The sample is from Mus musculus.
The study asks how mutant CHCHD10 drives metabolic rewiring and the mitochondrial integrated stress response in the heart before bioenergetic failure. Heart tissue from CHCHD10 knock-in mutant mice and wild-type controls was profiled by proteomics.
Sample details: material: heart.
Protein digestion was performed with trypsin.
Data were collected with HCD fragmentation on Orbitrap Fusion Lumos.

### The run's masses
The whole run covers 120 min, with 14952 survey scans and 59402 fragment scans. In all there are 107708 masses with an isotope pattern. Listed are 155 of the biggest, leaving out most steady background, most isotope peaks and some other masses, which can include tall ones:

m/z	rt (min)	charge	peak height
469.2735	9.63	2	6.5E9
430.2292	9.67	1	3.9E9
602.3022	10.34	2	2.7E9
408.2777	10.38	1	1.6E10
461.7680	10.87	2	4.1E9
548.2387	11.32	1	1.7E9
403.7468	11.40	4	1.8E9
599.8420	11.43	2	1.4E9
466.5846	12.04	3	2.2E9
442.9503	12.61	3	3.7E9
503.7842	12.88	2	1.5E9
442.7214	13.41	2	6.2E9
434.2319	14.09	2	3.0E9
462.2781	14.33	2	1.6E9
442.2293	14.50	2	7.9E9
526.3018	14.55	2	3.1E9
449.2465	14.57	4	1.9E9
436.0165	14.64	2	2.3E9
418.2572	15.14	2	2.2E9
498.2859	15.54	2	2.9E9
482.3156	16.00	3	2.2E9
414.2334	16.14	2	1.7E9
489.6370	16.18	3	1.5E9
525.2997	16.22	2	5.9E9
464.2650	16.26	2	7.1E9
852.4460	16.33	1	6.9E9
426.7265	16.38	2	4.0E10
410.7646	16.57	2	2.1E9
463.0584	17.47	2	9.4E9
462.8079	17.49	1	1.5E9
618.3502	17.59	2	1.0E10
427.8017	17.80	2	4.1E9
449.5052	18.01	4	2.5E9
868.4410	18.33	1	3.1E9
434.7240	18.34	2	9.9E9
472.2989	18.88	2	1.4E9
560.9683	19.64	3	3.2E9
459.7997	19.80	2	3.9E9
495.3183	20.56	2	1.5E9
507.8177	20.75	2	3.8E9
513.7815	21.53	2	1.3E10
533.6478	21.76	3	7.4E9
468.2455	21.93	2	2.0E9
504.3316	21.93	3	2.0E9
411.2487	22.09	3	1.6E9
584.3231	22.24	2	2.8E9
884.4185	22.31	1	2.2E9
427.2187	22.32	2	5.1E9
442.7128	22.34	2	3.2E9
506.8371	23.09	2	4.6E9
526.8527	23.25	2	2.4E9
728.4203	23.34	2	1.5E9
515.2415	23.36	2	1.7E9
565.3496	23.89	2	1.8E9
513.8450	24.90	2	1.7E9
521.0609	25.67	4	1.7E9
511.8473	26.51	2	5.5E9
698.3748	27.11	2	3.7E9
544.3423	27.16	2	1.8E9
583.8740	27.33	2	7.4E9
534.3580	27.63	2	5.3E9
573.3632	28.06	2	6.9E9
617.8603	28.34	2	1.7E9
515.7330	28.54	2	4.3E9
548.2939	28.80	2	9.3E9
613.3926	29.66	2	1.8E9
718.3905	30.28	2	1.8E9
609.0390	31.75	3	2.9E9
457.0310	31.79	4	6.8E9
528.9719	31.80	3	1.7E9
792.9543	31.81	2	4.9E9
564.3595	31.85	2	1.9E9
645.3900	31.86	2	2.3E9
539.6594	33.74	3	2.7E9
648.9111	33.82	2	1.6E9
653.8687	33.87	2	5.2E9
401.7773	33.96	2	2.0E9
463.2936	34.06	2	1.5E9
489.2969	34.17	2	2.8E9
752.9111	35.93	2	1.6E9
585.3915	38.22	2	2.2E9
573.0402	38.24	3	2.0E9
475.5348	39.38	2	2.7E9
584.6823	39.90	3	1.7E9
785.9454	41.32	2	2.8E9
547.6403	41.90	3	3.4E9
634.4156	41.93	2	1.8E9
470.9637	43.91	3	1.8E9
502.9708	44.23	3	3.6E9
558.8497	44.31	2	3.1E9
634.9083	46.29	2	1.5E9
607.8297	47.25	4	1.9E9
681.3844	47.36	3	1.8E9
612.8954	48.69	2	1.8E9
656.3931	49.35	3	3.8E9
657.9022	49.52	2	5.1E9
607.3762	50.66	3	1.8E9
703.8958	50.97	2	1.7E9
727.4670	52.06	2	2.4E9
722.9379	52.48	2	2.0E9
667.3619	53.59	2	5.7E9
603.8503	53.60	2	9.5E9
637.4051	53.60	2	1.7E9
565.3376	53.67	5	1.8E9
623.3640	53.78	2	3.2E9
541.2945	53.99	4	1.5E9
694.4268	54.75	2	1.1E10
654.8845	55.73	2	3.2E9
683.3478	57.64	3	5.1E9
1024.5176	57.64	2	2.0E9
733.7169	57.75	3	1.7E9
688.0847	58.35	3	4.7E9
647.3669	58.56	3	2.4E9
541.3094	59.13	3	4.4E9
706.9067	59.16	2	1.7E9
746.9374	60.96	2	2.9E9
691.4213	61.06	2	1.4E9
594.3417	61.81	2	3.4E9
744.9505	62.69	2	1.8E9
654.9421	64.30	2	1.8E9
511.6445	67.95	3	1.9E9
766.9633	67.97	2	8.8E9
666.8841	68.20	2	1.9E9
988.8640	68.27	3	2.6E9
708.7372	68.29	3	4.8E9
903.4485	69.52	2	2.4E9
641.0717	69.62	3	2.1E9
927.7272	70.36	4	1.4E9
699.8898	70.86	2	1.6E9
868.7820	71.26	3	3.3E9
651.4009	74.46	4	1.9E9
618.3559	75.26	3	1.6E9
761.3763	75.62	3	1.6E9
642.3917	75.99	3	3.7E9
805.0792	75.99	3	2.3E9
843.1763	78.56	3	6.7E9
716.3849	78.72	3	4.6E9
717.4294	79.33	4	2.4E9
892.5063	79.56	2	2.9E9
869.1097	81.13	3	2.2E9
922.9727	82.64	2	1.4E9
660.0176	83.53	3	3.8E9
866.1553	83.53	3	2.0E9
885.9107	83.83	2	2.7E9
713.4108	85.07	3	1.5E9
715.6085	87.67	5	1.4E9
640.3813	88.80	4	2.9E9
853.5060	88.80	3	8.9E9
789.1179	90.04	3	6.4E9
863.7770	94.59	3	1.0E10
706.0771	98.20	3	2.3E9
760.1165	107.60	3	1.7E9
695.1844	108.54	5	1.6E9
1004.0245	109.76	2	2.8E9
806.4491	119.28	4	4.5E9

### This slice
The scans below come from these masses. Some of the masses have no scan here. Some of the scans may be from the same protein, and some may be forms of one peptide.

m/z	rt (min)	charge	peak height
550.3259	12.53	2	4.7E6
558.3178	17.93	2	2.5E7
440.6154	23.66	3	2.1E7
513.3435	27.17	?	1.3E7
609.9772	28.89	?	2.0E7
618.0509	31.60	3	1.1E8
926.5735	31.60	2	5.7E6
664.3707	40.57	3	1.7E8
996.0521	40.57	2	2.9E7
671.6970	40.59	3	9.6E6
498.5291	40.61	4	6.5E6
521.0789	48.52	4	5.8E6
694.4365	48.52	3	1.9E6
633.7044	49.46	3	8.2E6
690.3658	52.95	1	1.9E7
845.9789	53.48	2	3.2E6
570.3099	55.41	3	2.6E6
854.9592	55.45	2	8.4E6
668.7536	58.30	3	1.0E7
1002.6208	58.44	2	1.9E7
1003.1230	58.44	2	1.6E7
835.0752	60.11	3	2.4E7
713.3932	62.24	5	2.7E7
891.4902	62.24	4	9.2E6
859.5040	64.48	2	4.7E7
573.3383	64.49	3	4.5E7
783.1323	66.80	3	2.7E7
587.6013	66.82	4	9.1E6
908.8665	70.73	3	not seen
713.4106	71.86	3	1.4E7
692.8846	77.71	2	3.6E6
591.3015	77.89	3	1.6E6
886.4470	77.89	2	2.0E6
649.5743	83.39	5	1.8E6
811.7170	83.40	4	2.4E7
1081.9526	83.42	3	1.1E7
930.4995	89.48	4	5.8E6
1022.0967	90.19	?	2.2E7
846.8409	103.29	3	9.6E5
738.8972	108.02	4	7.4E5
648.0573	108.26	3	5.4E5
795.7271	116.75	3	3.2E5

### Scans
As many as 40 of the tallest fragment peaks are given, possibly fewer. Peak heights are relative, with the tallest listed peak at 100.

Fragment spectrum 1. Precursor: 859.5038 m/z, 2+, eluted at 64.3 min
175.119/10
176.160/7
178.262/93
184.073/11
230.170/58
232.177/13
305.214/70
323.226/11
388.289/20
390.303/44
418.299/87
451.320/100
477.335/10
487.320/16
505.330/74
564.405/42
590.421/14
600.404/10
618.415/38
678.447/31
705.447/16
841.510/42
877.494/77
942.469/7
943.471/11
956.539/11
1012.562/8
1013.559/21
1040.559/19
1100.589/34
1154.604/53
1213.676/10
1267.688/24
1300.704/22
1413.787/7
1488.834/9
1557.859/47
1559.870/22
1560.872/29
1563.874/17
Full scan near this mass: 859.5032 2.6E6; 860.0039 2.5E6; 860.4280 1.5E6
Explained peaks:
- 451.32: y1
- 564.41: y2
- 678.45: y3
- 841.51: y4
- 956.54: y5
- 1013.56: y6
- 1100.59: y7
- 1213.68: y8
- 1300.70: y9
- 418.30: b1
- 505.33: b2
- 618.42: b3
- 705.45: b4
- 877.49: b6
- 1040.56: b7
- 1154.60: b8
- 1267.69: b9
- 487.32: b2-H2O
- 600.40: b3-H2O
- 390.30: a1
- 477.34: a2
- 590.42: a3
- 1012.56: a7
- 305.21: intact tag
Rank 1: (+304.21)-LSISGDYNLK(+304.21)
Certainty: high, 99%

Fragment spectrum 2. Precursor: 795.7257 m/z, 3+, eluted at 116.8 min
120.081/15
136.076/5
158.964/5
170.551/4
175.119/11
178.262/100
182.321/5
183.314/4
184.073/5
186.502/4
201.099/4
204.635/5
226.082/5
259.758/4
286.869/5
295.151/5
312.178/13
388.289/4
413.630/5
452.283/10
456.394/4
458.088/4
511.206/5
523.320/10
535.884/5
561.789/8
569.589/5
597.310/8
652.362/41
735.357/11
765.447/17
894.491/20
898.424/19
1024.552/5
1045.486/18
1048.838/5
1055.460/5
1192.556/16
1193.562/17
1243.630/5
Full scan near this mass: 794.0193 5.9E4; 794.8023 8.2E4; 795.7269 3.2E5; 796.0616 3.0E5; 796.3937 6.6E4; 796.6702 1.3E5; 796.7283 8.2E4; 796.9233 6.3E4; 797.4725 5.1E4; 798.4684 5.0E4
Explained peaks:
- 175.12: y1
- 312.18: y2
- 735.36: y5
- 898.42: y6
- 1045.49: y7
- 1192.56: y8
- 452.28: b1
- 523.32: b2
- 652.36: b3
- 765.45: b4
- 894.49: b5
- 295.15: y2-NH3
- 120.08: Imm-F
- 136.08: Imm-Y
- 1193.56: y8 13C
Rank 1: (+304.21)-FAELENNAFFYFFEHR
Certainty: high, 99%

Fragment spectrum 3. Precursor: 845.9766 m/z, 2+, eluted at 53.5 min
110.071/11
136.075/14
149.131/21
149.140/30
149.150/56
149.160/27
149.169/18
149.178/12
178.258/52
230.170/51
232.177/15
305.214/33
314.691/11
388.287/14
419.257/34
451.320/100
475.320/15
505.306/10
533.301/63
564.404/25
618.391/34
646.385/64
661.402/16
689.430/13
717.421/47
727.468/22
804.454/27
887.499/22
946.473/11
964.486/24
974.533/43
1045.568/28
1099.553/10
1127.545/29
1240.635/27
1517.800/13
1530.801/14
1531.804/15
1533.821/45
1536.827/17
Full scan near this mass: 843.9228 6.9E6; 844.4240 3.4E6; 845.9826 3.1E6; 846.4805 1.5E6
Explained peaks:
- 451.32: y1
- 564.40: y2
- 727.47: y3
- 887.50: y4
- 974.53: y5
- 1045.57: y6
- 419.26: b1
- 533.30: b2
- 646.39: b3
- 717.42: b4
- 804.45: b5
- 964.49: b6
- 1127.55: b7
- 1240.64: b8
- 946.47: b6-H2O
- 505.31: a2
- 618.39: a3
- 689.43: a4
- 1099.55: a7
- 136.08: Imm-Y
- 305.21: intact tag
Rank 1: (+304.21)-NNLASC(+57.02)YLK(+304.21)
Certainty: high, 99%

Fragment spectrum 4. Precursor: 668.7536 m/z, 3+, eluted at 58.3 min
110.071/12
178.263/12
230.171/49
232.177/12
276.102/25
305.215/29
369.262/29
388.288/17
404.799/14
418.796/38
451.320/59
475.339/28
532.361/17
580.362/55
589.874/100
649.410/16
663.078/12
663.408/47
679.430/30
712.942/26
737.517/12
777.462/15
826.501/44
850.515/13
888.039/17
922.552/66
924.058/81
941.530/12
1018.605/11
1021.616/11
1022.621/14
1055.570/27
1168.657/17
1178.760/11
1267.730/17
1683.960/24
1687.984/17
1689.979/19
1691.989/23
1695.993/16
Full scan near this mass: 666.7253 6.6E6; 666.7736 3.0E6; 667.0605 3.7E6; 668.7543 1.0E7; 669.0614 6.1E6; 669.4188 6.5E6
Explained peaks:
- 451.32: y1
- 580.36: y2
- 679.43: y3
- 826.50: y4
- 941.53: y5
- 1055.57: y6
- 1168.66: y7
- 1267.73: y8
- 737.52: b1
- 369.26: b1++
- 418.80: b2++
- 475.34: b3++
- 532.36: b4++
- 589.87: b5++
- 663.41: b6++
- 712.94: b7++
- 777.46: b8++
- 663.08: p-NH3+++
- 305.22: intact tag
Rank 1: (+304.21)-K(+304.21)VINDFVEK(+304.21)
Certainty: fairly high, 90%

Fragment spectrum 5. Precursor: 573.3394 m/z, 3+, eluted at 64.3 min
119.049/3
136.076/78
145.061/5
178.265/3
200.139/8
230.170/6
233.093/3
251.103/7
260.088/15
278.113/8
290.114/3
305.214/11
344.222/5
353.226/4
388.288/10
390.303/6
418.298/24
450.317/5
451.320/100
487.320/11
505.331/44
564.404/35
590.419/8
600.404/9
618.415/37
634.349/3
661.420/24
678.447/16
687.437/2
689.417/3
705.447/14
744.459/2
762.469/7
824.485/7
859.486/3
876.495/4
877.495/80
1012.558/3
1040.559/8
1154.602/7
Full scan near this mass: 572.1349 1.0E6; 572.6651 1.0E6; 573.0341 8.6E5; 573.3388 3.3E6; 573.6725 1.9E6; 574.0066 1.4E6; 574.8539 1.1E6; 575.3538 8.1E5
Same neutral mass as scan 1, in a different charge state and at about the same time. Recurring here: that scan's b3, b4, b6, b7, b8, y1, y2 and y3.
Explained peaks:
- 451.32: y1
- 564.40: y2
- 678.45: y3
- 418.30: b1
- 505.33: b2
- 618.42: b3
- 705.45: b4
- 762.47: b5
- 877.50: b6
- 1040.56: b7
- 1154.60: b8
- 661.42: y3-NH3
- 824.49: y4-NH3
- 487.32: b2-H2O
- 600.40: b3-H2O
- 687.44: b4-H2O
- 744.46: b5-H2O
- 859.49: b6-H2O
- 390.30: a1
- 590.42: a3
- 1012.56: a7
- 145.06: internal-SG
- 260.09: internal-SGD
- 278.11: internal-YN
- 136.08: Imm-Y
- 305.21: intact tag
Rank 1: (+304.21)-LSISGDYNLK(+304.21)
Certainty: high, 99%

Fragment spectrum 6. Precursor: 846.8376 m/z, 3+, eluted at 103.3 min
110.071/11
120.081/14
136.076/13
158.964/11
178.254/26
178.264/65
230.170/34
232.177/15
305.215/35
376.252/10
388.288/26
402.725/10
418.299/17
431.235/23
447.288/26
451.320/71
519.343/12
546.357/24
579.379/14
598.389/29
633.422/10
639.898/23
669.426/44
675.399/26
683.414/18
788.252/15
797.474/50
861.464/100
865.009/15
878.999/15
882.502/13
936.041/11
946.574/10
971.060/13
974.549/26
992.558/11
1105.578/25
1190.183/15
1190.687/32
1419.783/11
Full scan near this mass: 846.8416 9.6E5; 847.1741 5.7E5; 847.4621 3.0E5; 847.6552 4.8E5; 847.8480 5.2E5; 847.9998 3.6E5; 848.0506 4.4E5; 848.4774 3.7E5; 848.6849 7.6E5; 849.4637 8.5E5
Explained peaks:
- 451.32: y1
- 598.39: y2
- 669.43: y3
- 418.30: b1
- 639.90: b6++
- 683.41: b7++
- 797.47: b9++
- 879.00: b10++
- 971.06: b12++
- 120.08: Imm-F
- 136.08: Imm-Y
- 305.22: intact tag
Rank 1: (+304.21)-LGK(+304.21)ELESLDYLAFK(+304.21)
Certainty: high, 99%

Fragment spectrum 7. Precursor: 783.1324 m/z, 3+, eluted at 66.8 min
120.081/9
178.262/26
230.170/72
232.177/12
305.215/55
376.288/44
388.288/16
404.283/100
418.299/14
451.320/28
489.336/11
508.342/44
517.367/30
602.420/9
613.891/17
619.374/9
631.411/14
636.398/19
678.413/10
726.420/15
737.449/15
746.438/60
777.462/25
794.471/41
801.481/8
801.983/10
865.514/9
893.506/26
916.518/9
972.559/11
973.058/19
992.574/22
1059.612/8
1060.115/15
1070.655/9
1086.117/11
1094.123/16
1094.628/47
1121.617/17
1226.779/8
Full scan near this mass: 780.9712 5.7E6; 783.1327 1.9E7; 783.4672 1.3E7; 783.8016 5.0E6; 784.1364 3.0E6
Explained peaks:
- 451.32: y1
- 508.34: y2
- 636.40: y3
- 737.45: y4
- 794.47: y5
- 1226.78: y6
- 613.89: y6++
- 678.41: y7++
- 801.48: y9++
- 972.56: y12++
- 404.28: b1
- 517.37: b2
- 631.41: b3
- 746.44: b4
- 893.51: b5
- 992.57: b6
- 1121.62: b7
- 777.46: b8++
- 619.37: y3-NH3
- 376.29: a1
- 865.51: a5
- 120.08: Imm-F
- 305.22: intact tag
- 801.98: y9++ 13C
- 973.06: y12++ 13C
Rank 1: (+304.21)-VINDFVEK(+304.21)GTQGK(+304.21)
Certainty: high, 99%

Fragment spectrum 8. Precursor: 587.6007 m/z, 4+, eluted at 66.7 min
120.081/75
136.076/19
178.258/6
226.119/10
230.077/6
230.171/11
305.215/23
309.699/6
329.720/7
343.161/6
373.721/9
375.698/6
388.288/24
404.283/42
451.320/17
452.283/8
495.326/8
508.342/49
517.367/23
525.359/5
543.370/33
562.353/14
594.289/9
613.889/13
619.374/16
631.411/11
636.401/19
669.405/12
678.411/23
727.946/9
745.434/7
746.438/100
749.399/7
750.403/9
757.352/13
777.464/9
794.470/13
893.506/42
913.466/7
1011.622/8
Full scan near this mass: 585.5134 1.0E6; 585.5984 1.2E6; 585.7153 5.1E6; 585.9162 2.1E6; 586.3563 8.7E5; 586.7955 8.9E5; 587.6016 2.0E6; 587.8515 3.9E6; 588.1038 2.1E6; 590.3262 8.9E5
The same neutral mass as scan 7, in a different charge state and at about the same time. The peaks in common include scan 7's b5, b8++, y1, y2, y3, y5, y6++ and y7++.
Explained peaks:
- 451.32: y1
- 508.34: y2
- 636.40: y3
- 794.47: y5
- 613.89: y6++
- 678.41: y7++
- 727.95: y8++
- 404.28: b1
- 517.37: b2
- 631.41: b3
- 746.44: b4
- 893.51: b5
- 777.46: b8++
- 619.37: y3-NH3
- 669.41: y7-H2O++
- 230.08: internal-ND
- 343.16: internal-IND
- 562.35: internal-EK(+304.21)
- 120.08: Imm-F
- 305.22: intact tag
Rank 1: (+304.21)-VINDFVEK(+304.21)GTQGK(+304.21)
Certainty: high, 99%

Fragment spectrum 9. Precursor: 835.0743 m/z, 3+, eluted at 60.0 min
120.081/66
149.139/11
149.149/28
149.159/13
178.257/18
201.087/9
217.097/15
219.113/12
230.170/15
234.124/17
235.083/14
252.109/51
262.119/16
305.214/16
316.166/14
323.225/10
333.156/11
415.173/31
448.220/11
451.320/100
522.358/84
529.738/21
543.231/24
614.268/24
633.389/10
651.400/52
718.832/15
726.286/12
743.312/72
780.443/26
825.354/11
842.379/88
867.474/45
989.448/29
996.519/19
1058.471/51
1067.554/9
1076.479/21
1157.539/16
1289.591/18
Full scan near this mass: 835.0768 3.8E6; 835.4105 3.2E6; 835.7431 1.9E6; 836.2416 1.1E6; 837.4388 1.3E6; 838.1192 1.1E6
Explained peaks:
- 451.32: y1
- 522.36: y2
- 651.40: y3
- 780.44: y4
- 867.47: y5
- 996.52: y6
- 1067.55: y7
- 252.11: b2
- 415.17: b3
- 543.23: b4
- 614.27: b5
- 743.31: b6
- 842.38: b7
- 989.45: b8
- 1076.48: b9
- 1289.59: b11
- 718.83: b12++
- 633.39: y3-H2O
- 235.08: b2-NH3
- 726.29: b6-NH3
- 825.35: b7-NH3
- 1058.47: b9-H2O
- 529.74: b9-H2O++
- 1157.54: b10-H2O
- 201.09: internal-AE
- 219.11: internal-FA
- 234.12: internal-NF-CO
- 262.12: internal-NF
- 333.16: internal-NFA
- 448.22: internal-FSVN
- 120.08: Imm-F
- 305.21: intact tag
Rank 1: NHYQAEVFSVNFAESEEAK(+304.21)
Certainty: high, 99%

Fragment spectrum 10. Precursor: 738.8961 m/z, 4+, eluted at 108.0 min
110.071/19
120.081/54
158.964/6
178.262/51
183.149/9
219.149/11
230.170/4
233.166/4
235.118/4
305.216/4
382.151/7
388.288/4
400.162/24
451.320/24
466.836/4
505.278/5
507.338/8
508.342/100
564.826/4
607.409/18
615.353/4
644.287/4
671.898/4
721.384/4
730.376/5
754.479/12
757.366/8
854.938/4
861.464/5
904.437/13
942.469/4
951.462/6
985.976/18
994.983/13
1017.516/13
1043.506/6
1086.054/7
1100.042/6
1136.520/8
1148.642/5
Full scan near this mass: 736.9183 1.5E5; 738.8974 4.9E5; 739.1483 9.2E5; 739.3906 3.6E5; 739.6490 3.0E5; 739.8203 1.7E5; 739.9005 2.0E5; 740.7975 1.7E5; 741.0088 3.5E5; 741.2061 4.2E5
Explained peaks:
- 451.32: y1
- 508.34: y2
- 607.41: y3
- 754.48: y4
- 400.16: b3
- 644.29: b5
- 757.37: b6
- 904.44: b7
- 1017.52: b8
- 951.46: b15++
- 994.98: b16++
- 1043.51: b17++
- 1100.04: b18++
- 382.15: b3-H2O
- 942.47: b15-H2O++
- 985.98: b16-H2O++
- 235.12: internal-HP
- 505.28: internal-PFLF
- 110.07: Imm-H
- 120.08: Imm-F
- 305.22: intact tag
Rank 1: FDHPFLFIIFEEHTQSPIFVGK(+304.21)
Certainty: low, 50%
Other possibilities: FDHPFLFIIFEEHTQSPLFVGK(+304.21) (low, 50%)
Mass alone cannot separate the I and L versions.

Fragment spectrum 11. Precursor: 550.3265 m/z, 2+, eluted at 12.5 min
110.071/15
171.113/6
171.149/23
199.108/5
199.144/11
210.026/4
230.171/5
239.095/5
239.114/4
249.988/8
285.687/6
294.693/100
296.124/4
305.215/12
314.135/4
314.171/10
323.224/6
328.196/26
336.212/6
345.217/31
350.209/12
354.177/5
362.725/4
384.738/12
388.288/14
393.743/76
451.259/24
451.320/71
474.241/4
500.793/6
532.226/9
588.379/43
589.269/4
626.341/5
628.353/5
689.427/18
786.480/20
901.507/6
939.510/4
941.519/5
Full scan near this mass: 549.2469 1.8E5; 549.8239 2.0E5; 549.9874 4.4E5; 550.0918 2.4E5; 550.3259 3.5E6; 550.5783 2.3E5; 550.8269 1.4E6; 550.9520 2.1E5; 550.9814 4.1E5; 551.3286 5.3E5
Explained peaks:
- 451.32: y1
- 588.38: y2
- 689.43: y3
- 786.48: y4
- 393.74: y4++
- 901.51: y5
- 451.26: y5++
- 500.79: y6++
- 199.14: b2
- 314.17: b3
- 384.74: y4-H2O++
- 171.15: a2
- 171.11: internal-PT-CO
- 199.11: internal-PT
- 239.11: internal-TH
- 296.12: internal-DPT-H2O
- 314.14: internal-DPT
- 110.07: Imm-H
- 305.22: intact tag
Rank 1: VVDPTHK(+304.21)
Certainty: high, 99%

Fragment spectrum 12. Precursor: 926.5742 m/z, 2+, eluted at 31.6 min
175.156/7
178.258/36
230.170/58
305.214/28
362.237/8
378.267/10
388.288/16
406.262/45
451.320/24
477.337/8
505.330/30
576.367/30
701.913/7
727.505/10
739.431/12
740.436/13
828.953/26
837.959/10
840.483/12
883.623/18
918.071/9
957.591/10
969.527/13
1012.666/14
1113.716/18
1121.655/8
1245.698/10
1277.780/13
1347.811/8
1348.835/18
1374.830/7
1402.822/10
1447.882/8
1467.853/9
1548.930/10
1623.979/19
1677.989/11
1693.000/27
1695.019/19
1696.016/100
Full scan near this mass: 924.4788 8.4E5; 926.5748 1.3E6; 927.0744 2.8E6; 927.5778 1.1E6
Explained peaks:
- 451.32: y1
- 883.62: y2
- 1012.67: y3
- 1113.72: y4
- 1347.81: y6
- 406.26: b1
- 505.33: b2
- 576.37: b3
- 739.43: b4
- 840.48: b5
- 969.53: b6
- 378.27: a1
- 477.34: a2
- 305.21: intact tag
Rank 1: (+304.21)-TVAYTEK(+304.21)K(+304.21)
Certainty: high, 99%

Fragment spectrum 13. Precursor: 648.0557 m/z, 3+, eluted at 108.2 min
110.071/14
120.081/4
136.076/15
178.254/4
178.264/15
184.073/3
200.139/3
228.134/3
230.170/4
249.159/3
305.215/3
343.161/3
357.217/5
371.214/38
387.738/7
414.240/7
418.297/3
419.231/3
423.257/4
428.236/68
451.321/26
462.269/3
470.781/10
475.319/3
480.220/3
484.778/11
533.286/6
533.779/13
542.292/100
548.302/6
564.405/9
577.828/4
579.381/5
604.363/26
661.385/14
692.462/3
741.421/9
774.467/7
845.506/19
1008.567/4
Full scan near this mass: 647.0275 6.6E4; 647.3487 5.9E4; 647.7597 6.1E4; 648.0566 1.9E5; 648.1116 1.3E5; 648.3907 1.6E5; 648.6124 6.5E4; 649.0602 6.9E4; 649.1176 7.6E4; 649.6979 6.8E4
Explained peaks:
- 451.32: y1
- 564.41: y2
- 692.46: y3
- 548.30: b2
- 661.39: b3
- 774.47: b4
- 845.51: b5
- 1008.57: b6
- 136.08: Imm-Y
- 305.22: intact tag
Rank 1: (+304.21)-QDLLAYLEQIK(+304.21)
Certainty: high, 99%

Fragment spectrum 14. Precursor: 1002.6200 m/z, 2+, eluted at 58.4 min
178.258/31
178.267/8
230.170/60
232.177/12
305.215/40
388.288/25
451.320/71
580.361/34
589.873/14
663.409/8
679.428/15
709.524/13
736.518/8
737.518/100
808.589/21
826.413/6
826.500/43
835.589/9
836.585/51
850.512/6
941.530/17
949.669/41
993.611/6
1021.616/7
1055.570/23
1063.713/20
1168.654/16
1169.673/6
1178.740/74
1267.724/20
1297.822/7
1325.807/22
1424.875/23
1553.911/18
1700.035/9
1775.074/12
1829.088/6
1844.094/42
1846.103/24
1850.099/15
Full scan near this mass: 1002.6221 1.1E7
The same neutral mass as scan 4, in a different charge state and at about the same time. The peaks in common include that scan's y1, y2, y3, y4, y5, y6, y7 and y8.
Explained peaks:
- 451.32: y1
- 580.36: y2
- 679.43: y3
- 826.50: y4
- 941.53: y5
- 1055.57: y6
- 1168.65: y7
- 1267.72: y8
- 737.52: b1
- 836.59: b2
- 949.67: b3
- 1063.71: b4
- 1178.74: b5
- 589.87: b5++
- 1325.81: b6
- 663.41: b6++
- 1424.88: b7
- 1553.91: b8
- 709.52: a1
- 808.59: a2
- 1297.82: a6
- 993.61: p-H2O++
- 305.22: intact tag
Rank 1: (+304.21)-K(+304.21)VINDFVEK(+304.21)
Certainty: high, 99%

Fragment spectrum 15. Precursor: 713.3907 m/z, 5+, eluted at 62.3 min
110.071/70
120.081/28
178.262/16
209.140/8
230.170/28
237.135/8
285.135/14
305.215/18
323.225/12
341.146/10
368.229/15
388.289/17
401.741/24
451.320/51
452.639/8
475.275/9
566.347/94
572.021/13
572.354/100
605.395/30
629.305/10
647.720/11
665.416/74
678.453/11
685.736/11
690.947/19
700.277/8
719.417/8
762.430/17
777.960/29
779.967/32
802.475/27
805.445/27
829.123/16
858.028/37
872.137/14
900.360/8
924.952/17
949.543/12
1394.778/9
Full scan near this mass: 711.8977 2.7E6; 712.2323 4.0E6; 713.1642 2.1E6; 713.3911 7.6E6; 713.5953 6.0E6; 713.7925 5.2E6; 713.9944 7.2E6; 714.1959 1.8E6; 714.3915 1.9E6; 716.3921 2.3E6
Explained peaks:
- 451.32: y1
- 566.35: y2
- 665.42: y3
- 802.48: y4
- 401.74: y4++
- 949.54: y5
- 475.28: y5++
- 924.95: y13++
- 678.45: b3++
- 452.64: b3+++
- 858.03: b6++
- 572.35: b6+++
- 647.72: b8+++
- 685.74: b9+++
- 719.42: b10+++
- 762.43: b11+++
- 805.45: b12+++
- 829.12: b13+++
- 872.14: b14+++
- 209.14: internal-HV-CO
- 237.14: internal-HV
- 285.14: internal-FH
- 341.15: internal-PEN
- 700.28: internal-PENTEE
- 110.07: Imm-H
- 120.08: Imm-F
- 305.22: intact tag
Rank 1: (+304.21)-WK(+304.21)K(+304.21)PFDPENTEEAEFHVDK(+304.21)
Certainty: high, 99%

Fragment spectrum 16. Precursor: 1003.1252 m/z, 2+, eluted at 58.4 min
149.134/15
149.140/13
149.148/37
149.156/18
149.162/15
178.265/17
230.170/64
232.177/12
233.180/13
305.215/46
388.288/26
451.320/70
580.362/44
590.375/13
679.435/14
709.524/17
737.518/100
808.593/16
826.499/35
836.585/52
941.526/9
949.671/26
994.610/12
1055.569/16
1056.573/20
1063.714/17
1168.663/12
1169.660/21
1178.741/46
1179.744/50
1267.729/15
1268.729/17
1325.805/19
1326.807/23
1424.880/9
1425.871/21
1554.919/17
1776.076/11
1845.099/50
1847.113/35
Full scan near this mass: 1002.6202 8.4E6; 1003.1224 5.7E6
Explained peaks:
- 451.32: y1
- 580.36: y2
- 679.44: y3
- 826.50: y4
- 941.53: y5
- 1055.57: y6
- 1168.66: y7
- 1267.73: y8
- 737.52: b1
- 836.59: b2
- 949.67: b3
- 1063.71: b4
- 1178.74: b5
- 1325.81: b6
- 1424.88: b7
- 709.52: a1
- 808.59: a2
- 305.22: intact tag
- 1056.57: y6 13C
- 1169.66: y7 13C
- 1179.74: b5 13C
- 1268.73: y8 13C
- 1326.81: b6 13C
- 1425.87: b7 13C
Rank 1: (+304.21)-K(+304.21)VINDFVEK(+304.21) via the M+1 peak
Certainty: high, 99%

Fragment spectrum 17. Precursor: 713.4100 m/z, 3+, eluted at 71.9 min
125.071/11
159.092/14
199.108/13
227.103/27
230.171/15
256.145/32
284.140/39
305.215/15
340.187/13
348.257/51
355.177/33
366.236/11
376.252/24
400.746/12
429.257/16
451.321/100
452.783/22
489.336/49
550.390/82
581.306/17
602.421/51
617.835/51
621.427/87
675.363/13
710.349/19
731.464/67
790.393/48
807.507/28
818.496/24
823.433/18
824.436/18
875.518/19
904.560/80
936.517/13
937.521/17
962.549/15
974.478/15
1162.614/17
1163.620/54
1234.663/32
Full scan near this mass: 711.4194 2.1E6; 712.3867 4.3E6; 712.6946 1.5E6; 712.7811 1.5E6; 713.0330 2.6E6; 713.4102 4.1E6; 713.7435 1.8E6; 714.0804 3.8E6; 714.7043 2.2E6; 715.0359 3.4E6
Explained peaks:
- 451.32: y1
- 550.39: y2
- 621.43: y3
- 807.51: y4
- 904.56: y5
- 452.78: y5++
- 376.25: b1
- 489.34: b2
- 602.42: b3
- 731.46: b4
- 818.50: b5
- 875.52: b6
- 962.55: b7
- 1163.62: b9
- 1234.66: b10
- 348.26: a1
- 256.15: internal-PW-CO
- 284.14: internal-PW
- 355.18: internal-APW
- 159.09: Imm-W
- 305.22: intact tag
Rank 1: (+304.21)-AILESGSSNAPWAVK(+304.21)
Certainty: high, 99%

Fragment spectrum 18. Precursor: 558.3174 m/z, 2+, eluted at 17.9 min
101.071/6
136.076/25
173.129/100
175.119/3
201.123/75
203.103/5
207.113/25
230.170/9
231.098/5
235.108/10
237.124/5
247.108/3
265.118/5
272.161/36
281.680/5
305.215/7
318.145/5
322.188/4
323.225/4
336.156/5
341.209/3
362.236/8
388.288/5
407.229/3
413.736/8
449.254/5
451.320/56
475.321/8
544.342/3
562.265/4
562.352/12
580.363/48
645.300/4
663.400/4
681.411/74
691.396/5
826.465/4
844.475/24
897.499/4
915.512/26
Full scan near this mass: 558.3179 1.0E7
Explained peaks:
- 451.32: y1
- 580.36: y2
- 681.41: y3
- 844.48: y4
- 915.51: y5
- 201.12: b2
- 272.16: b3
- 562.35: y2-H2O
- 663.40: y3-H2O
- 826.47: y4-H2O
- 413.74: y4-H2O++
- 897.50: y5-H2O
- 449.25: y5-H2O++
- 173.13: a2
- 203.10: internal-TE-CO
- 207.11: internal-AY-CO
- 231.10: internal-TE
- 235.11: internal-AY
- 237.12: internal-YT-CO
- 247.11: internal-YT-H2O
- 265.12: internal-YT
- 318.15: internal-AYT-H2O
- 336.16: internal-AYT
- 136.08: Imm-Y
- 305.22: intact tag
Rank 1: TVAYTEK(+304.21)
Certainty: high, 99%

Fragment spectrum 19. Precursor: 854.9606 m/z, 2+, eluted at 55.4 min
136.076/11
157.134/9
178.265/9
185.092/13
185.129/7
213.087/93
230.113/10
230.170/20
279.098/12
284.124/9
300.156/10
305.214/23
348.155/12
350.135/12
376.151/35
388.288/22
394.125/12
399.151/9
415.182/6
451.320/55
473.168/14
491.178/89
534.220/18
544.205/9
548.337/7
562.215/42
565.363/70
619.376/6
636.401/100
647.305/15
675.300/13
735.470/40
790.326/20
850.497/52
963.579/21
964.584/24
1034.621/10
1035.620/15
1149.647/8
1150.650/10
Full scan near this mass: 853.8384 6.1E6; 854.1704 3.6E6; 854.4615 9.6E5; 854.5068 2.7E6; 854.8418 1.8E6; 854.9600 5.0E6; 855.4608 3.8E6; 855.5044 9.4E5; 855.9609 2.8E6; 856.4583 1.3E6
Explained peaks:
- 451.32: y1
- 565.36: y2
- 636.40: y3
- 735.47: y4
- 850.50: y5
- 963.58: y6
- 1034.62: y7
- 1149.65: y8
- 185.13: b2
- 675.30: b6
- 548.34: y2-NH3
- 619.38: y3-NH3
- 157.13: a2
- 647.31: a6
- 185.09: internal-PD-CO
- 213.09: internal-PD
- 279.10: internal-DY
- 284.12: internal-APD
- 300.16: internal-DAL
- 350.14: internal-YDA
- 376.15: internal-PDY
- 394.13: internal-DYD
- 415.18: internal-DALD
- 491.18: internal-PDYD
- 562.22: internal-PDYDA
- 136.08: Imm-Y
- 305.21: intact tag
- 964.58: y6 13C
- 1150.65: y8 13C
Rank 1: LAPDYDALDVANK(+304.21)
Certainty: high, 99%

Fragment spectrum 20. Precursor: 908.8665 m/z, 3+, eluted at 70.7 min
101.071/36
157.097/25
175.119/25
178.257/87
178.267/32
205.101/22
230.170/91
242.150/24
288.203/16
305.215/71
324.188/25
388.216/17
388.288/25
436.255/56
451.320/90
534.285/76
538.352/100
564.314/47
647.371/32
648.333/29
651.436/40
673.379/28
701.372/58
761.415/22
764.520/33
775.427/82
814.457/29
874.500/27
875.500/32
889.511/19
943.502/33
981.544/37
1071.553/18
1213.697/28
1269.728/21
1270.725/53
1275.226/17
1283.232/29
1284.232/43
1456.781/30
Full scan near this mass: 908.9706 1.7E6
Explained peaks:
- 451.32: y1
- 538.35: y2
- 651.44: y3
- 764.52: y4
- 436.26: b1
- 564.31: b2
- 701.37: b3
- 814.46: b4
- 943.50: b5
- 1071.55: b6
- 673.38: a3
- 101.07: Imm-Q
- 305.22: intact tag
Rank 1: (+304.21)-MQHLEQTLNK(+304.21)ELISK(+304.21)
Certainty: high, 99%

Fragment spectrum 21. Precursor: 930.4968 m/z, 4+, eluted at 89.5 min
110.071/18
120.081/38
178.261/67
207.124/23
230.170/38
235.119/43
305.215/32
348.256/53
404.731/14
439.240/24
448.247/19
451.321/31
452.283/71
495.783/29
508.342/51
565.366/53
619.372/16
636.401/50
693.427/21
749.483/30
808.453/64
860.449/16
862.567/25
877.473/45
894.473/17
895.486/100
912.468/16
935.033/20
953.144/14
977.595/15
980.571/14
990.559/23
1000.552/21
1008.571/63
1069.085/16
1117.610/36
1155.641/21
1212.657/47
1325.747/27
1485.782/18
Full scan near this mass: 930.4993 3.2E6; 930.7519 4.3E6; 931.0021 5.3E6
Explained peaks:
- 451.32: y1
- 508.34: y2
- 636.40: y3
- 749.48: y4
- 862.57: y5
- 977.60: y6
- 935.03: y11++
- 1000.55: y12++
- 1069.09: y13++
- 1117.61: y14++
- 452.28: b1
- 565.37: b2
- 693.43: b3
- 808.45: b4
- 895.49: b5
- 1008.57: b6
- 1155.64: b7
- 1212.66: b8
- 1325.75: b9
- 1485.78: b10
- 860.45: b12++
- 953.14: b19+++
- 619.37: y3-NH3
- 877.47: b5-H2O
- 990.56: b6-H2O
- 980.57: a6
- 207.12: internal-PH-CO
- 235.12: internal-PH
- 110.07: Imm-H
- 120.08: Imm-F
- 305.22: intact tag
Rank 1: (+304.21)-FIQDSIFGLC(+57.02)PHMTEDNK(+304.21)DLIQGK(+304.21)
Certainty: high, 99%

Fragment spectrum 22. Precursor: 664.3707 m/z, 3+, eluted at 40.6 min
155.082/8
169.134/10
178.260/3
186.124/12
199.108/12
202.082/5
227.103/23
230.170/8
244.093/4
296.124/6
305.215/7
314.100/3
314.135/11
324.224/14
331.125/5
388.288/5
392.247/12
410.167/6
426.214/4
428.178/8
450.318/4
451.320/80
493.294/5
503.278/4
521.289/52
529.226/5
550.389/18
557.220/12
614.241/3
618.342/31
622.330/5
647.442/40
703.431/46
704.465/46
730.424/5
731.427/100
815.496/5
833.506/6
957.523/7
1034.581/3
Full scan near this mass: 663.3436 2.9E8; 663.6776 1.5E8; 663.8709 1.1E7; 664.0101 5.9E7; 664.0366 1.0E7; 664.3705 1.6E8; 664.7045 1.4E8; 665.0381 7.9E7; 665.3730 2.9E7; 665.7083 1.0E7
Explained peaks:
- 451.32: y1
- 550.39: y2
- 647.44: y3
- 324.22: y3++
- 704.47: y4
- 833.51: y5
- 1034.58: y7
- 392.25: b1
- 521.29: b2
- 618.34: b3
- 731.43: b4
- 957.52: b6
- 815.50: y5-H2O
- 622.33: y9-NH3++
- 503.28: b2-H2O
- 493.29: a2
- 703.43: a4
- 155.08: internal-GP
- 199.11: internal-EP-CO
- 202.08: internal-SN
- 227.10: internal-EP
- 244.09: internal-NE
- 296.12: internal-PES-H2O
- 314.14: internal-PES
- 331.13: internal-ESN
- 428.18: internal-PESN
- 557.22: internal-PESNE
- 614.24: internal-PESNEG
- 305.22: intact tag
Rank 1: (+304.21)-SEPIPESNEGPVK(+304.21)
Certainty: high, 99%

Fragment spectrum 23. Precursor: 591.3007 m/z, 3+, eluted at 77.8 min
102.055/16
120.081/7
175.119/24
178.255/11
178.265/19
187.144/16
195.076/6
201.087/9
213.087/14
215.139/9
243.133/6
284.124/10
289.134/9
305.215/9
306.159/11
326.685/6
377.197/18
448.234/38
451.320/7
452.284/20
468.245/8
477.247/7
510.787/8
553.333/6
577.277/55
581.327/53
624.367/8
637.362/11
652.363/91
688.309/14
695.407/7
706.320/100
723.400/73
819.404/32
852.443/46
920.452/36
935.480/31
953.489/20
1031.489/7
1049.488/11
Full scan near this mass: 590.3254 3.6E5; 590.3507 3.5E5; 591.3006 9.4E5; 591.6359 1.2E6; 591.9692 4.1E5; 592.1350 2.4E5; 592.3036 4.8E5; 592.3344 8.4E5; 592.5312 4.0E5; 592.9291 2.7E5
Explained peaks:
- 175.12: y1
- 306.16: y2
- 377.20: y3
- 448.23: y4
- 577.28: y5
- 706.32: y6
- 819.40: y7
- 920.45: y8
- 1049.49: y9
- 452.28: b1
- 581.33: b2
- 652.36: b3
- 723.40: b4
- 852.44: b5
- 953.49: b6
- 289.13: y2-NH3
- 688.31: y6-H2O
- 1031.49: y9-H2O
- 935.48: b6-H2O
- 553.33: a2
- 624.37: a3
- 695.41: a4
- 187.14: internal-TL-CO
- 201.09: internal-EA
- 215.14: internal-TL
- 243.13: internal-LE
- 102.06: Imm-E
- 120.08: Imm-F
- 305.22: intact tag
Rank 1: (+304.21)-FEAAETLEEAAMR
Certainty: high, 99%

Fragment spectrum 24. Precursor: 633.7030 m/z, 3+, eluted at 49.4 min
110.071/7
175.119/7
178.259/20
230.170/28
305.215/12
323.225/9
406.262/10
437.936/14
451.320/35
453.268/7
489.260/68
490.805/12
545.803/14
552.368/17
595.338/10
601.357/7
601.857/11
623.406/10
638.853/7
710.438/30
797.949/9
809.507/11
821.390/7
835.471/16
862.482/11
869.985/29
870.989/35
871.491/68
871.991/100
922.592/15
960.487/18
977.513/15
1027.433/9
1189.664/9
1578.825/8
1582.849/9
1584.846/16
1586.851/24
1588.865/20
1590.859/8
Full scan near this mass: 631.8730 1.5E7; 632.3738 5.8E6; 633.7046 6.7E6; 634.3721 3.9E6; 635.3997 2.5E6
Explained peaks:
- 451.32: y1
- 552.37: y2
- 623.41: y3
- 710.44: y4
- 809.51: y5
- 922.59: y6
- 406.26: b1
- 862.48: b4
- 977.51: b5
- 489.26: b5++
- 545.80: b6++
- 1189.66: b7
- 595.34: b7++
- 638.85: b8++
- 960.49: b5-NH3
- 305.22: intact tag
Rank 1: (+304.21)-TWRNDLVSATK(+304.21)
Certainty: high, 99%

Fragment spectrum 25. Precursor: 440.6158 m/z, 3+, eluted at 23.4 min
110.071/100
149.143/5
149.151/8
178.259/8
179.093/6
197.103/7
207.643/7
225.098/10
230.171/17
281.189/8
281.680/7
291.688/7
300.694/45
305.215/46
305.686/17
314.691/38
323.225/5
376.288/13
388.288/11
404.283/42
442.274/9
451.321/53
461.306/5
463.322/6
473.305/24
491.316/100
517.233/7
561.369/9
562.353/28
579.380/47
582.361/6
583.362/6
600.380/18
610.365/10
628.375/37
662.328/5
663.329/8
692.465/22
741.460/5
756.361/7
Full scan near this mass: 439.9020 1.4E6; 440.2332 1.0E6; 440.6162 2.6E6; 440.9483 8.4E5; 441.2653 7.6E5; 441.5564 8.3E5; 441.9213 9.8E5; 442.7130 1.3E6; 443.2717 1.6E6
Explained peaks:
- 451.32: y1
- 579.38: y2
- 692.47: y3
- 628.38: b6
- 314.69: b6++
- 741.46: b7
- 561.37: y2-H2O
- 562.35: y2-NH3
- 281.68: y2-NH3++
- 610.37: b6-H2O
- 305.69: b6-H2O++
- 600.38: a6
- 305.22: intact tag
Rank 1: LTVTRGLQK(+304.21)
Certainty: low, 40%

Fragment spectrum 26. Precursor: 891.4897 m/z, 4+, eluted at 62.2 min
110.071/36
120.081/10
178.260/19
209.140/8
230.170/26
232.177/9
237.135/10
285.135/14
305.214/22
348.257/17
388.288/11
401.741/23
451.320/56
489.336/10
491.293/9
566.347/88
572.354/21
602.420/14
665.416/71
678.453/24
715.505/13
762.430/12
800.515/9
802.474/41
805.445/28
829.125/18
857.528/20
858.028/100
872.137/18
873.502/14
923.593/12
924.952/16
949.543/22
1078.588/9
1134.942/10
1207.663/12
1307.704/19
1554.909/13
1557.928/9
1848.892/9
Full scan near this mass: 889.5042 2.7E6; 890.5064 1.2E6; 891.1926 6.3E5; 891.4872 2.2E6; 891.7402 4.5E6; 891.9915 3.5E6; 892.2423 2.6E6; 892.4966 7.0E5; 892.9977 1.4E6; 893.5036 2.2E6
The same neutral mass as scan 15, in a different charge state and at about the same time. The peaks in common include scan 15's b14+++, y1, y2, y3, y4, y4++, y5 and y13++.
Explained peaks:
- 451.32: y1
- 566.35: y2
- 665.42: y3
- 802.47: y4
- 401.74: y4++
- 949.54: y5
- 1078.59: y6
- 1848.89: y13
- 924.95: y13++
- 491.29: b1
- 923.59: b2
- 678.45: b3++
- 800.52: b5++
- 858.03: b6++
- 572.35: b6+++
- 762.43: b11+++
- 1207.66: b12++
- 805.45: b12+++
- 829.13: b13+++
- 1307.70: b14++
- 872.14: b14+++
- 209.14: internal-HV-CO
- 237.14: internal-HV
- 285.14: internal-FH
- 110.07: Imm-H
- 120.08: Imm-F
- 305.21: intact tag
Rank 1: (+304.21)-WK(+304.21)K(+304.21)PFDPENTEEAEFHVDK(+304.21)
Certainty: high, 99%

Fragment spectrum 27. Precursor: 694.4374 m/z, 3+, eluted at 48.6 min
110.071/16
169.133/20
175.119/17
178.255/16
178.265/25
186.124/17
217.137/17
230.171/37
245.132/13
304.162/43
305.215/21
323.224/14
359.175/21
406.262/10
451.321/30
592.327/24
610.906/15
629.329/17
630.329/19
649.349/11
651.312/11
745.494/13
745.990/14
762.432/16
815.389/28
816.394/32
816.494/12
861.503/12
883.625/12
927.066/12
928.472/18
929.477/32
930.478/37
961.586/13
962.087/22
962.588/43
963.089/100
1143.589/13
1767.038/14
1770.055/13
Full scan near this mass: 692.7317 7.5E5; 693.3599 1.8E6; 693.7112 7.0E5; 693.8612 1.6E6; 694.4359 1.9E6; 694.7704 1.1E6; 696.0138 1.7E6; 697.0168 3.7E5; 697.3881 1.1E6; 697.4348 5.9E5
Explained peaks:
- 451.32: y1
- 883.63: y2
- 610.91: y5++
- 745.49: y8++
- 406.26: b1
- 592.33: b3
- 649.35: b4
- 762.43: b5
- 861.50: b6
- 110.07: Imm-H
- 305.22: intact tag
- 745.99: y8++ 13C
Rank 1: (+304.21)-TADGIVSHLK(+304.21)K(+304.21)
Certainty: high, 99%

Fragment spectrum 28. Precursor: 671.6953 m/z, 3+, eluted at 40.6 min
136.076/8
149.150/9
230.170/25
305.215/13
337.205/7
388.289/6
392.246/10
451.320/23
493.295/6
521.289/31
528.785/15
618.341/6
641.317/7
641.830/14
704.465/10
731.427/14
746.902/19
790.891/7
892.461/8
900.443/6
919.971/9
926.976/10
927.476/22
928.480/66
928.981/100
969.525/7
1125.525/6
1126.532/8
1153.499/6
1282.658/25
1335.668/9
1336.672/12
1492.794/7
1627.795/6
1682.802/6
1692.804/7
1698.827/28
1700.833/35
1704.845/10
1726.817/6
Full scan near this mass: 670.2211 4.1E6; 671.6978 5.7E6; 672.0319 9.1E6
Relative to scan 22, the neutral mass is about 21.97 Da heavier. Shared peaks include that scan's b1, b2, b3, b4, y1 and y4.
Explained peaks:
- 451.32: y1
- 704.47: y4
- 969.53: y6
- 528.79: y7++
- 1282.66: y9
- 641.83: y9++
- 1492.79: y11
- 746.90: y11++
- 392.25: b1
- 521.29: b2
- 618.34: b3
- 731.43: b4
- 493.30: a2
- 305.22: intact tag
Rank 1: (+304.21)-SEPIPESNEGPVK(+304.21) with a sodium ion in place of a proton (+21.982 Da); the site is not settled
Certainty: fairly high, 90%

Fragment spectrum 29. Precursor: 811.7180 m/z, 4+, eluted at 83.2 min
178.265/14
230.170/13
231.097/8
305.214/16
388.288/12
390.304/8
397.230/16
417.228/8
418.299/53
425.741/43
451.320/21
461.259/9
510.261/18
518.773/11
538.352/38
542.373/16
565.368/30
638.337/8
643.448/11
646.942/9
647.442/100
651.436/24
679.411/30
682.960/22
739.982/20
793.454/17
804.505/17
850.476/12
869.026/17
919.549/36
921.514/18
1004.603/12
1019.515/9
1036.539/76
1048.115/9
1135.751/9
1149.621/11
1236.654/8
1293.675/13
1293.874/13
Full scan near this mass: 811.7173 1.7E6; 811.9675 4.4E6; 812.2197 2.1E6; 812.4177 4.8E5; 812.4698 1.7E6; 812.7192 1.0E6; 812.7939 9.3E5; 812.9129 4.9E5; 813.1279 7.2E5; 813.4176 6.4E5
Explained peaks:
- 451.32: y1
- 538.35: y2
- 651.44: y3
- 542.37: y4++
- 1293.87: y6
- 647.44: y6++
- 682.96: y7++
- 739.98: y8++
- 804.51: y9++
- 869.03: y10++
- 919.55: y11++
- 1004.60: y13++
- 1048.12: y14++
- 418.30: b1
- 565.37: b2
- 679.41: b3
- 793.45: b4
- 850.48: b5
- 921.51: b6
- 1036.54: b7
- 1149.62: b8
- 1236.65: b9
- 1293.68: b10
- 1019.52: b7-NH3
- 390.30: a1
- 231.10: internal-TE
- 643.45: internal-PLK(+304.21)
- 305.21: intact tag
Rank 1: (+304.21)-IFNNGADLSGITEENAPLK(+304.21)LSK(+304.21)
Certainty: high, 99%

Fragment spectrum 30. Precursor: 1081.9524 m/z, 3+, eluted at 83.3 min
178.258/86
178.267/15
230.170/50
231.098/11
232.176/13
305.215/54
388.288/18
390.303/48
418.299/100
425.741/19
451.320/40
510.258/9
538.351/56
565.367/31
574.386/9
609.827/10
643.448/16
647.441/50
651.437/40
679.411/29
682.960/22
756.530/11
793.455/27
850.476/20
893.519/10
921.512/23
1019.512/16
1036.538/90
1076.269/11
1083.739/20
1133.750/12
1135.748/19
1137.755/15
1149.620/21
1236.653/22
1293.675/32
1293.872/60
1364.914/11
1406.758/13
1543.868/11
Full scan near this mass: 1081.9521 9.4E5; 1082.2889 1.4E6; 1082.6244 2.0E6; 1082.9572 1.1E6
The same neutral mass as scan 29, at another charge and at about the same time. The peaks in common include that scan's b9, b10, y1, y2, y3, y6, y6++ and y7++.
Explained peaks:
- 451.32: y1
- 538.35: y2
- 651.44: y3
- 1083.74: y4
- 1293.87: y6
- 647.44: y6++
- 1364.91: y7
- 682.96: y7++
- 418.30: b1
- 565.37: b2
- 679.41: b3
- 793.46: b4
- 850.48: b5
- 921.51: b6
- 1036.54: b7
- 1149.62: b8
- 1236.65: b9
- 1293.68: b10
- 1406.76: b11
- 1019.51: b7-NH3
- 390.30: a1
- 893.52: a6
- 1076.27: p-NH3+++
- 231.10: internal-TE
- 643.45: internal-PLK(+304.21)
- 756.53: internal-PLK(+304.21)L
- 305.22: intact tag
Rank 1: (+304.21)-IFNNGADLSGITEENAPLK(+304.21)LSK(+304.21)
Certainty: high, 99%

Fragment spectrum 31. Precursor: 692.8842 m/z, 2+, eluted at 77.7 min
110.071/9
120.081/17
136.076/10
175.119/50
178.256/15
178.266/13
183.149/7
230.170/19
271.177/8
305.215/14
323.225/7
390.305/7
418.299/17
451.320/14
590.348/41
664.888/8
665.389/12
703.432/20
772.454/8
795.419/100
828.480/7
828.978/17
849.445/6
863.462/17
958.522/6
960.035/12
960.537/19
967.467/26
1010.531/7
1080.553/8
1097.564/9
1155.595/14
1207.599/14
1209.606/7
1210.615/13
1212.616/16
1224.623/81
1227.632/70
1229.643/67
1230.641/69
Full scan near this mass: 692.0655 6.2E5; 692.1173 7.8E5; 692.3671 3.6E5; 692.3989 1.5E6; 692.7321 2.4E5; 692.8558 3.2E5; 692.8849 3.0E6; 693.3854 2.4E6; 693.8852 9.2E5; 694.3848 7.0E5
Explained peaks:
- 175.12: y1
- 795.42: y6
- 967.47: y8
- 418.30: b1
- 590.35: b3
- 703.43: b4
- 863.46: b5
- 1010.53: b6
- 1097.56: b7
- 271.18: y2-NH3
- 390.31: a1
- 120.08: Imm-F
- 305.22: intact tag
Rank 1: (+304.21)-LGDIC(+57.02)FSLR
Certainty: high, 99%

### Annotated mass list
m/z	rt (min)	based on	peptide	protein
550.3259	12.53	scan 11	VVDPTHK(+304.21)	Serpina1b (or a close relative)
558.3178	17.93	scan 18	TVAYTEK(+304.21)	Pdia3
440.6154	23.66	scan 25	LTVTRGLQK(+304.21) (only a guess)	Itih2 (or a close relative), if the peptide is right
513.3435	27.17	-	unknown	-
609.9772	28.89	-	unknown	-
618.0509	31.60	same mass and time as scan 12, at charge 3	(+304.21)-TVAYTEK(+304.21)K(+304.21)	Pdia3
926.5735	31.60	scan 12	(+304.21)-TVAYTEK(+304.21)K(+304.21)	Pdia3
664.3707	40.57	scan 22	(+304.21)-SEPIPESNEGPVK(+304.21)	Pdia3
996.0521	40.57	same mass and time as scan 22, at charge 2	(+304.21)-SEPIPESNEGPVK(+304.21)	Pdia3
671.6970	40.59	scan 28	(+304.21)-SEPIPESNEGPVK(+304.21) and a sodium ion in place of a proton (+21.982 Da), position not fixed by the fragments	Pdia3
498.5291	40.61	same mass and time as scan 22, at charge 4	(+304.21)-SEPIPESNEGPVK(+304.21)	Pdia3
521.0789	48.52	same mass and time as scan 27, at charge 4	(+304.21)-TADGIVSHLK(+304.21)K(+304.21)	Pdia3
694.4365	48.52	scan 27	(+304.21)-TADGIVSHLK(+304.21)K(+304.21)	Pdia3
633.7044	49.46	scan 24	(+304.21)-TWRNDLVSATK(+304.21)	Itih2
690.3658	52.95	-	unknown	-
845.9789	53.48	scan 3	(+304.21)-NNLASC(+57.02)YLK(+304.21)	Klc1 (or a close relative)
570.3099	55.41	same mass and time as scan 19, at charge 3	LAPDYDALDVANK(+304.21)	Rpl23a
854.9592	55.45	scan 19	LAPDYDALDVANK(+304.21)	Rpl23a
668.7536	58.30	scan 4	(+304.21)-K(+304.21)VINDFVEK(+304.21)	Serpina1b (or a close relative)
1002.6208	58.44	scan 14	(+304.21)-K(+304.21)VINDFVEK(+304.21)	Serpina1b (or a close relative)
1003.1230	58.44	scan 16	(+304.21)-K(+304.21)VINDFVEK(+304.21) via the M+1 peak	Serpina1b (or a close relative)
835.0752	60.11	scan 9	NHYQAEVFSVNFAESEEAK(+304.21)	Serpina1b (or a close relative)
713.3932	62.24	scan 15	(+304.21)-WK(+304.21)K(+304.21)PFDPENTEEAEFHVDK(+304.21)	Serpina1b
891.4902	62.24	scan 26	(+304.21)-WK(+304.21)K(+304.21)PFDPENTEEAEFHVDK(+304.21)	Serpina1b
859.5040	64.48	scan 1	(+304.21)-LSISGDYNLK(+304.21)	Serpina1b
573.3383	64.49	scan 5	(+304.21)-LSISGDYNLK(+304.21)	Serpina1b
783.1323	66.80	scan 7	(+304.21)-VINDFVEK(+304.21)GTQGK(+304.21)	Serpina1b (or a close relative)
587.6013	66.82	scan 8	(+304.21)-VINDFVEK(+304.21)GTQGK(+304.21)	Serpina1b (or a close relative)
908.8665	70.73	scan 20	(+304.21)-MQHLEQTLNK(+304.21)ELISK(+304.21)	Serpina1b (or a close relative)
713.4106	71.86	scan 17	(+304.21)-AILESGSSNAPWAVK(+304.21)	Bche
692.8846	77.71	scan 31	(+304.21)-LGDIC(+57.02)FSLR	Syt1 (or a close relative)
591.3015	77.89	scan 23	(+304.21)-FEAAETLEEAAMR	Klc1
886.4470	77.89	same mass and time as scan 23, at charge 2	(+304.21)-FEAAETLEEAAMR	Klc1
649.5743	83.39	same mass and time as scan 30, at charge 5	(+304.21)-IFNNGADLSGITEENAPLK(+304.21)LSK(+304.21)	Serpina1b (or a close relative)
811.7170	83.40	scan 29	(+304.21)-IFNNGADLSGITEENAPLK(+304.21)LSK(+304.21)	Serpina1b (or a close relative)
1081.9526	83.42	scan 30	(+304.21)-IFNNGADLSGITEENAPLK(+304.21)LSK(+304.21)	Serpina1b (or a close relative)
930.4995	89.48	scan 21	(+304.21)-FIQDSIFGLC(+57.02)PHMTEDNK(+304.21)DLIQGK(+304.21)	Pdia3
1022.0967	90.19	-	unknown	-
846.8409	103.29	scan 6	(+304.21)-LGK(+304.21)ELESLDYLAFK(+304.21)	Ctnna3
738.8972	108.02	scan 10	FDHPFLFIIFEEHTQSPIFVGK(+304.21) (I or L uncertain)	Serpina1b (or a close relative)
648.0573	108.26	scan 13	(+304.21)-QDLLAYLEQIK(+304.21)	Ctnna3
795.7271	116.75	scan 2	(+304.21)-FAELENNAFFYFFEHR	Bche

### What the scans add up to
- Scans 1, 4, 5, 7, 8, 9, 10, 11, 14, 15, 16, 20, 26, 29 and 30: 9 peptides of Alpha-1-antitrypsin 1-2 (Serpina1b, P22599). These scans cover residues 154-186, 212-230, 278-292, 309-318, 329-350 and 385-413 of its 413 residues. 7 of the peptides could also come from a close relative.
- Scans 2 and 17: 2 peptides of Cholinesterase (Bche, Q03311). These scans cover residues 249-263 and 438-453 of its 603 residues.
- Scans 3 and 23: 2 peptides of Kinesin light chain 1 (Klc1, O88447). These scans cover residues 384-392 and 479-491 of its 541 residues. 1 of the peptides could also come from a close relative.
- Scans 6 and 13: 2 peptides of Catenin alpha-3 (Ctnna3, Q65CL1). These scans cover residues 177-190 and 763-773 of its 895 residues.
- Scans 12, 18, 21, 22, 27 and 28: 5 peptides of Protein disulfide-isomerase A3 (Pdia3, P27773). These scans cover residues 120-130, 219-226, 235-258 and 367-379 of its 505 residues.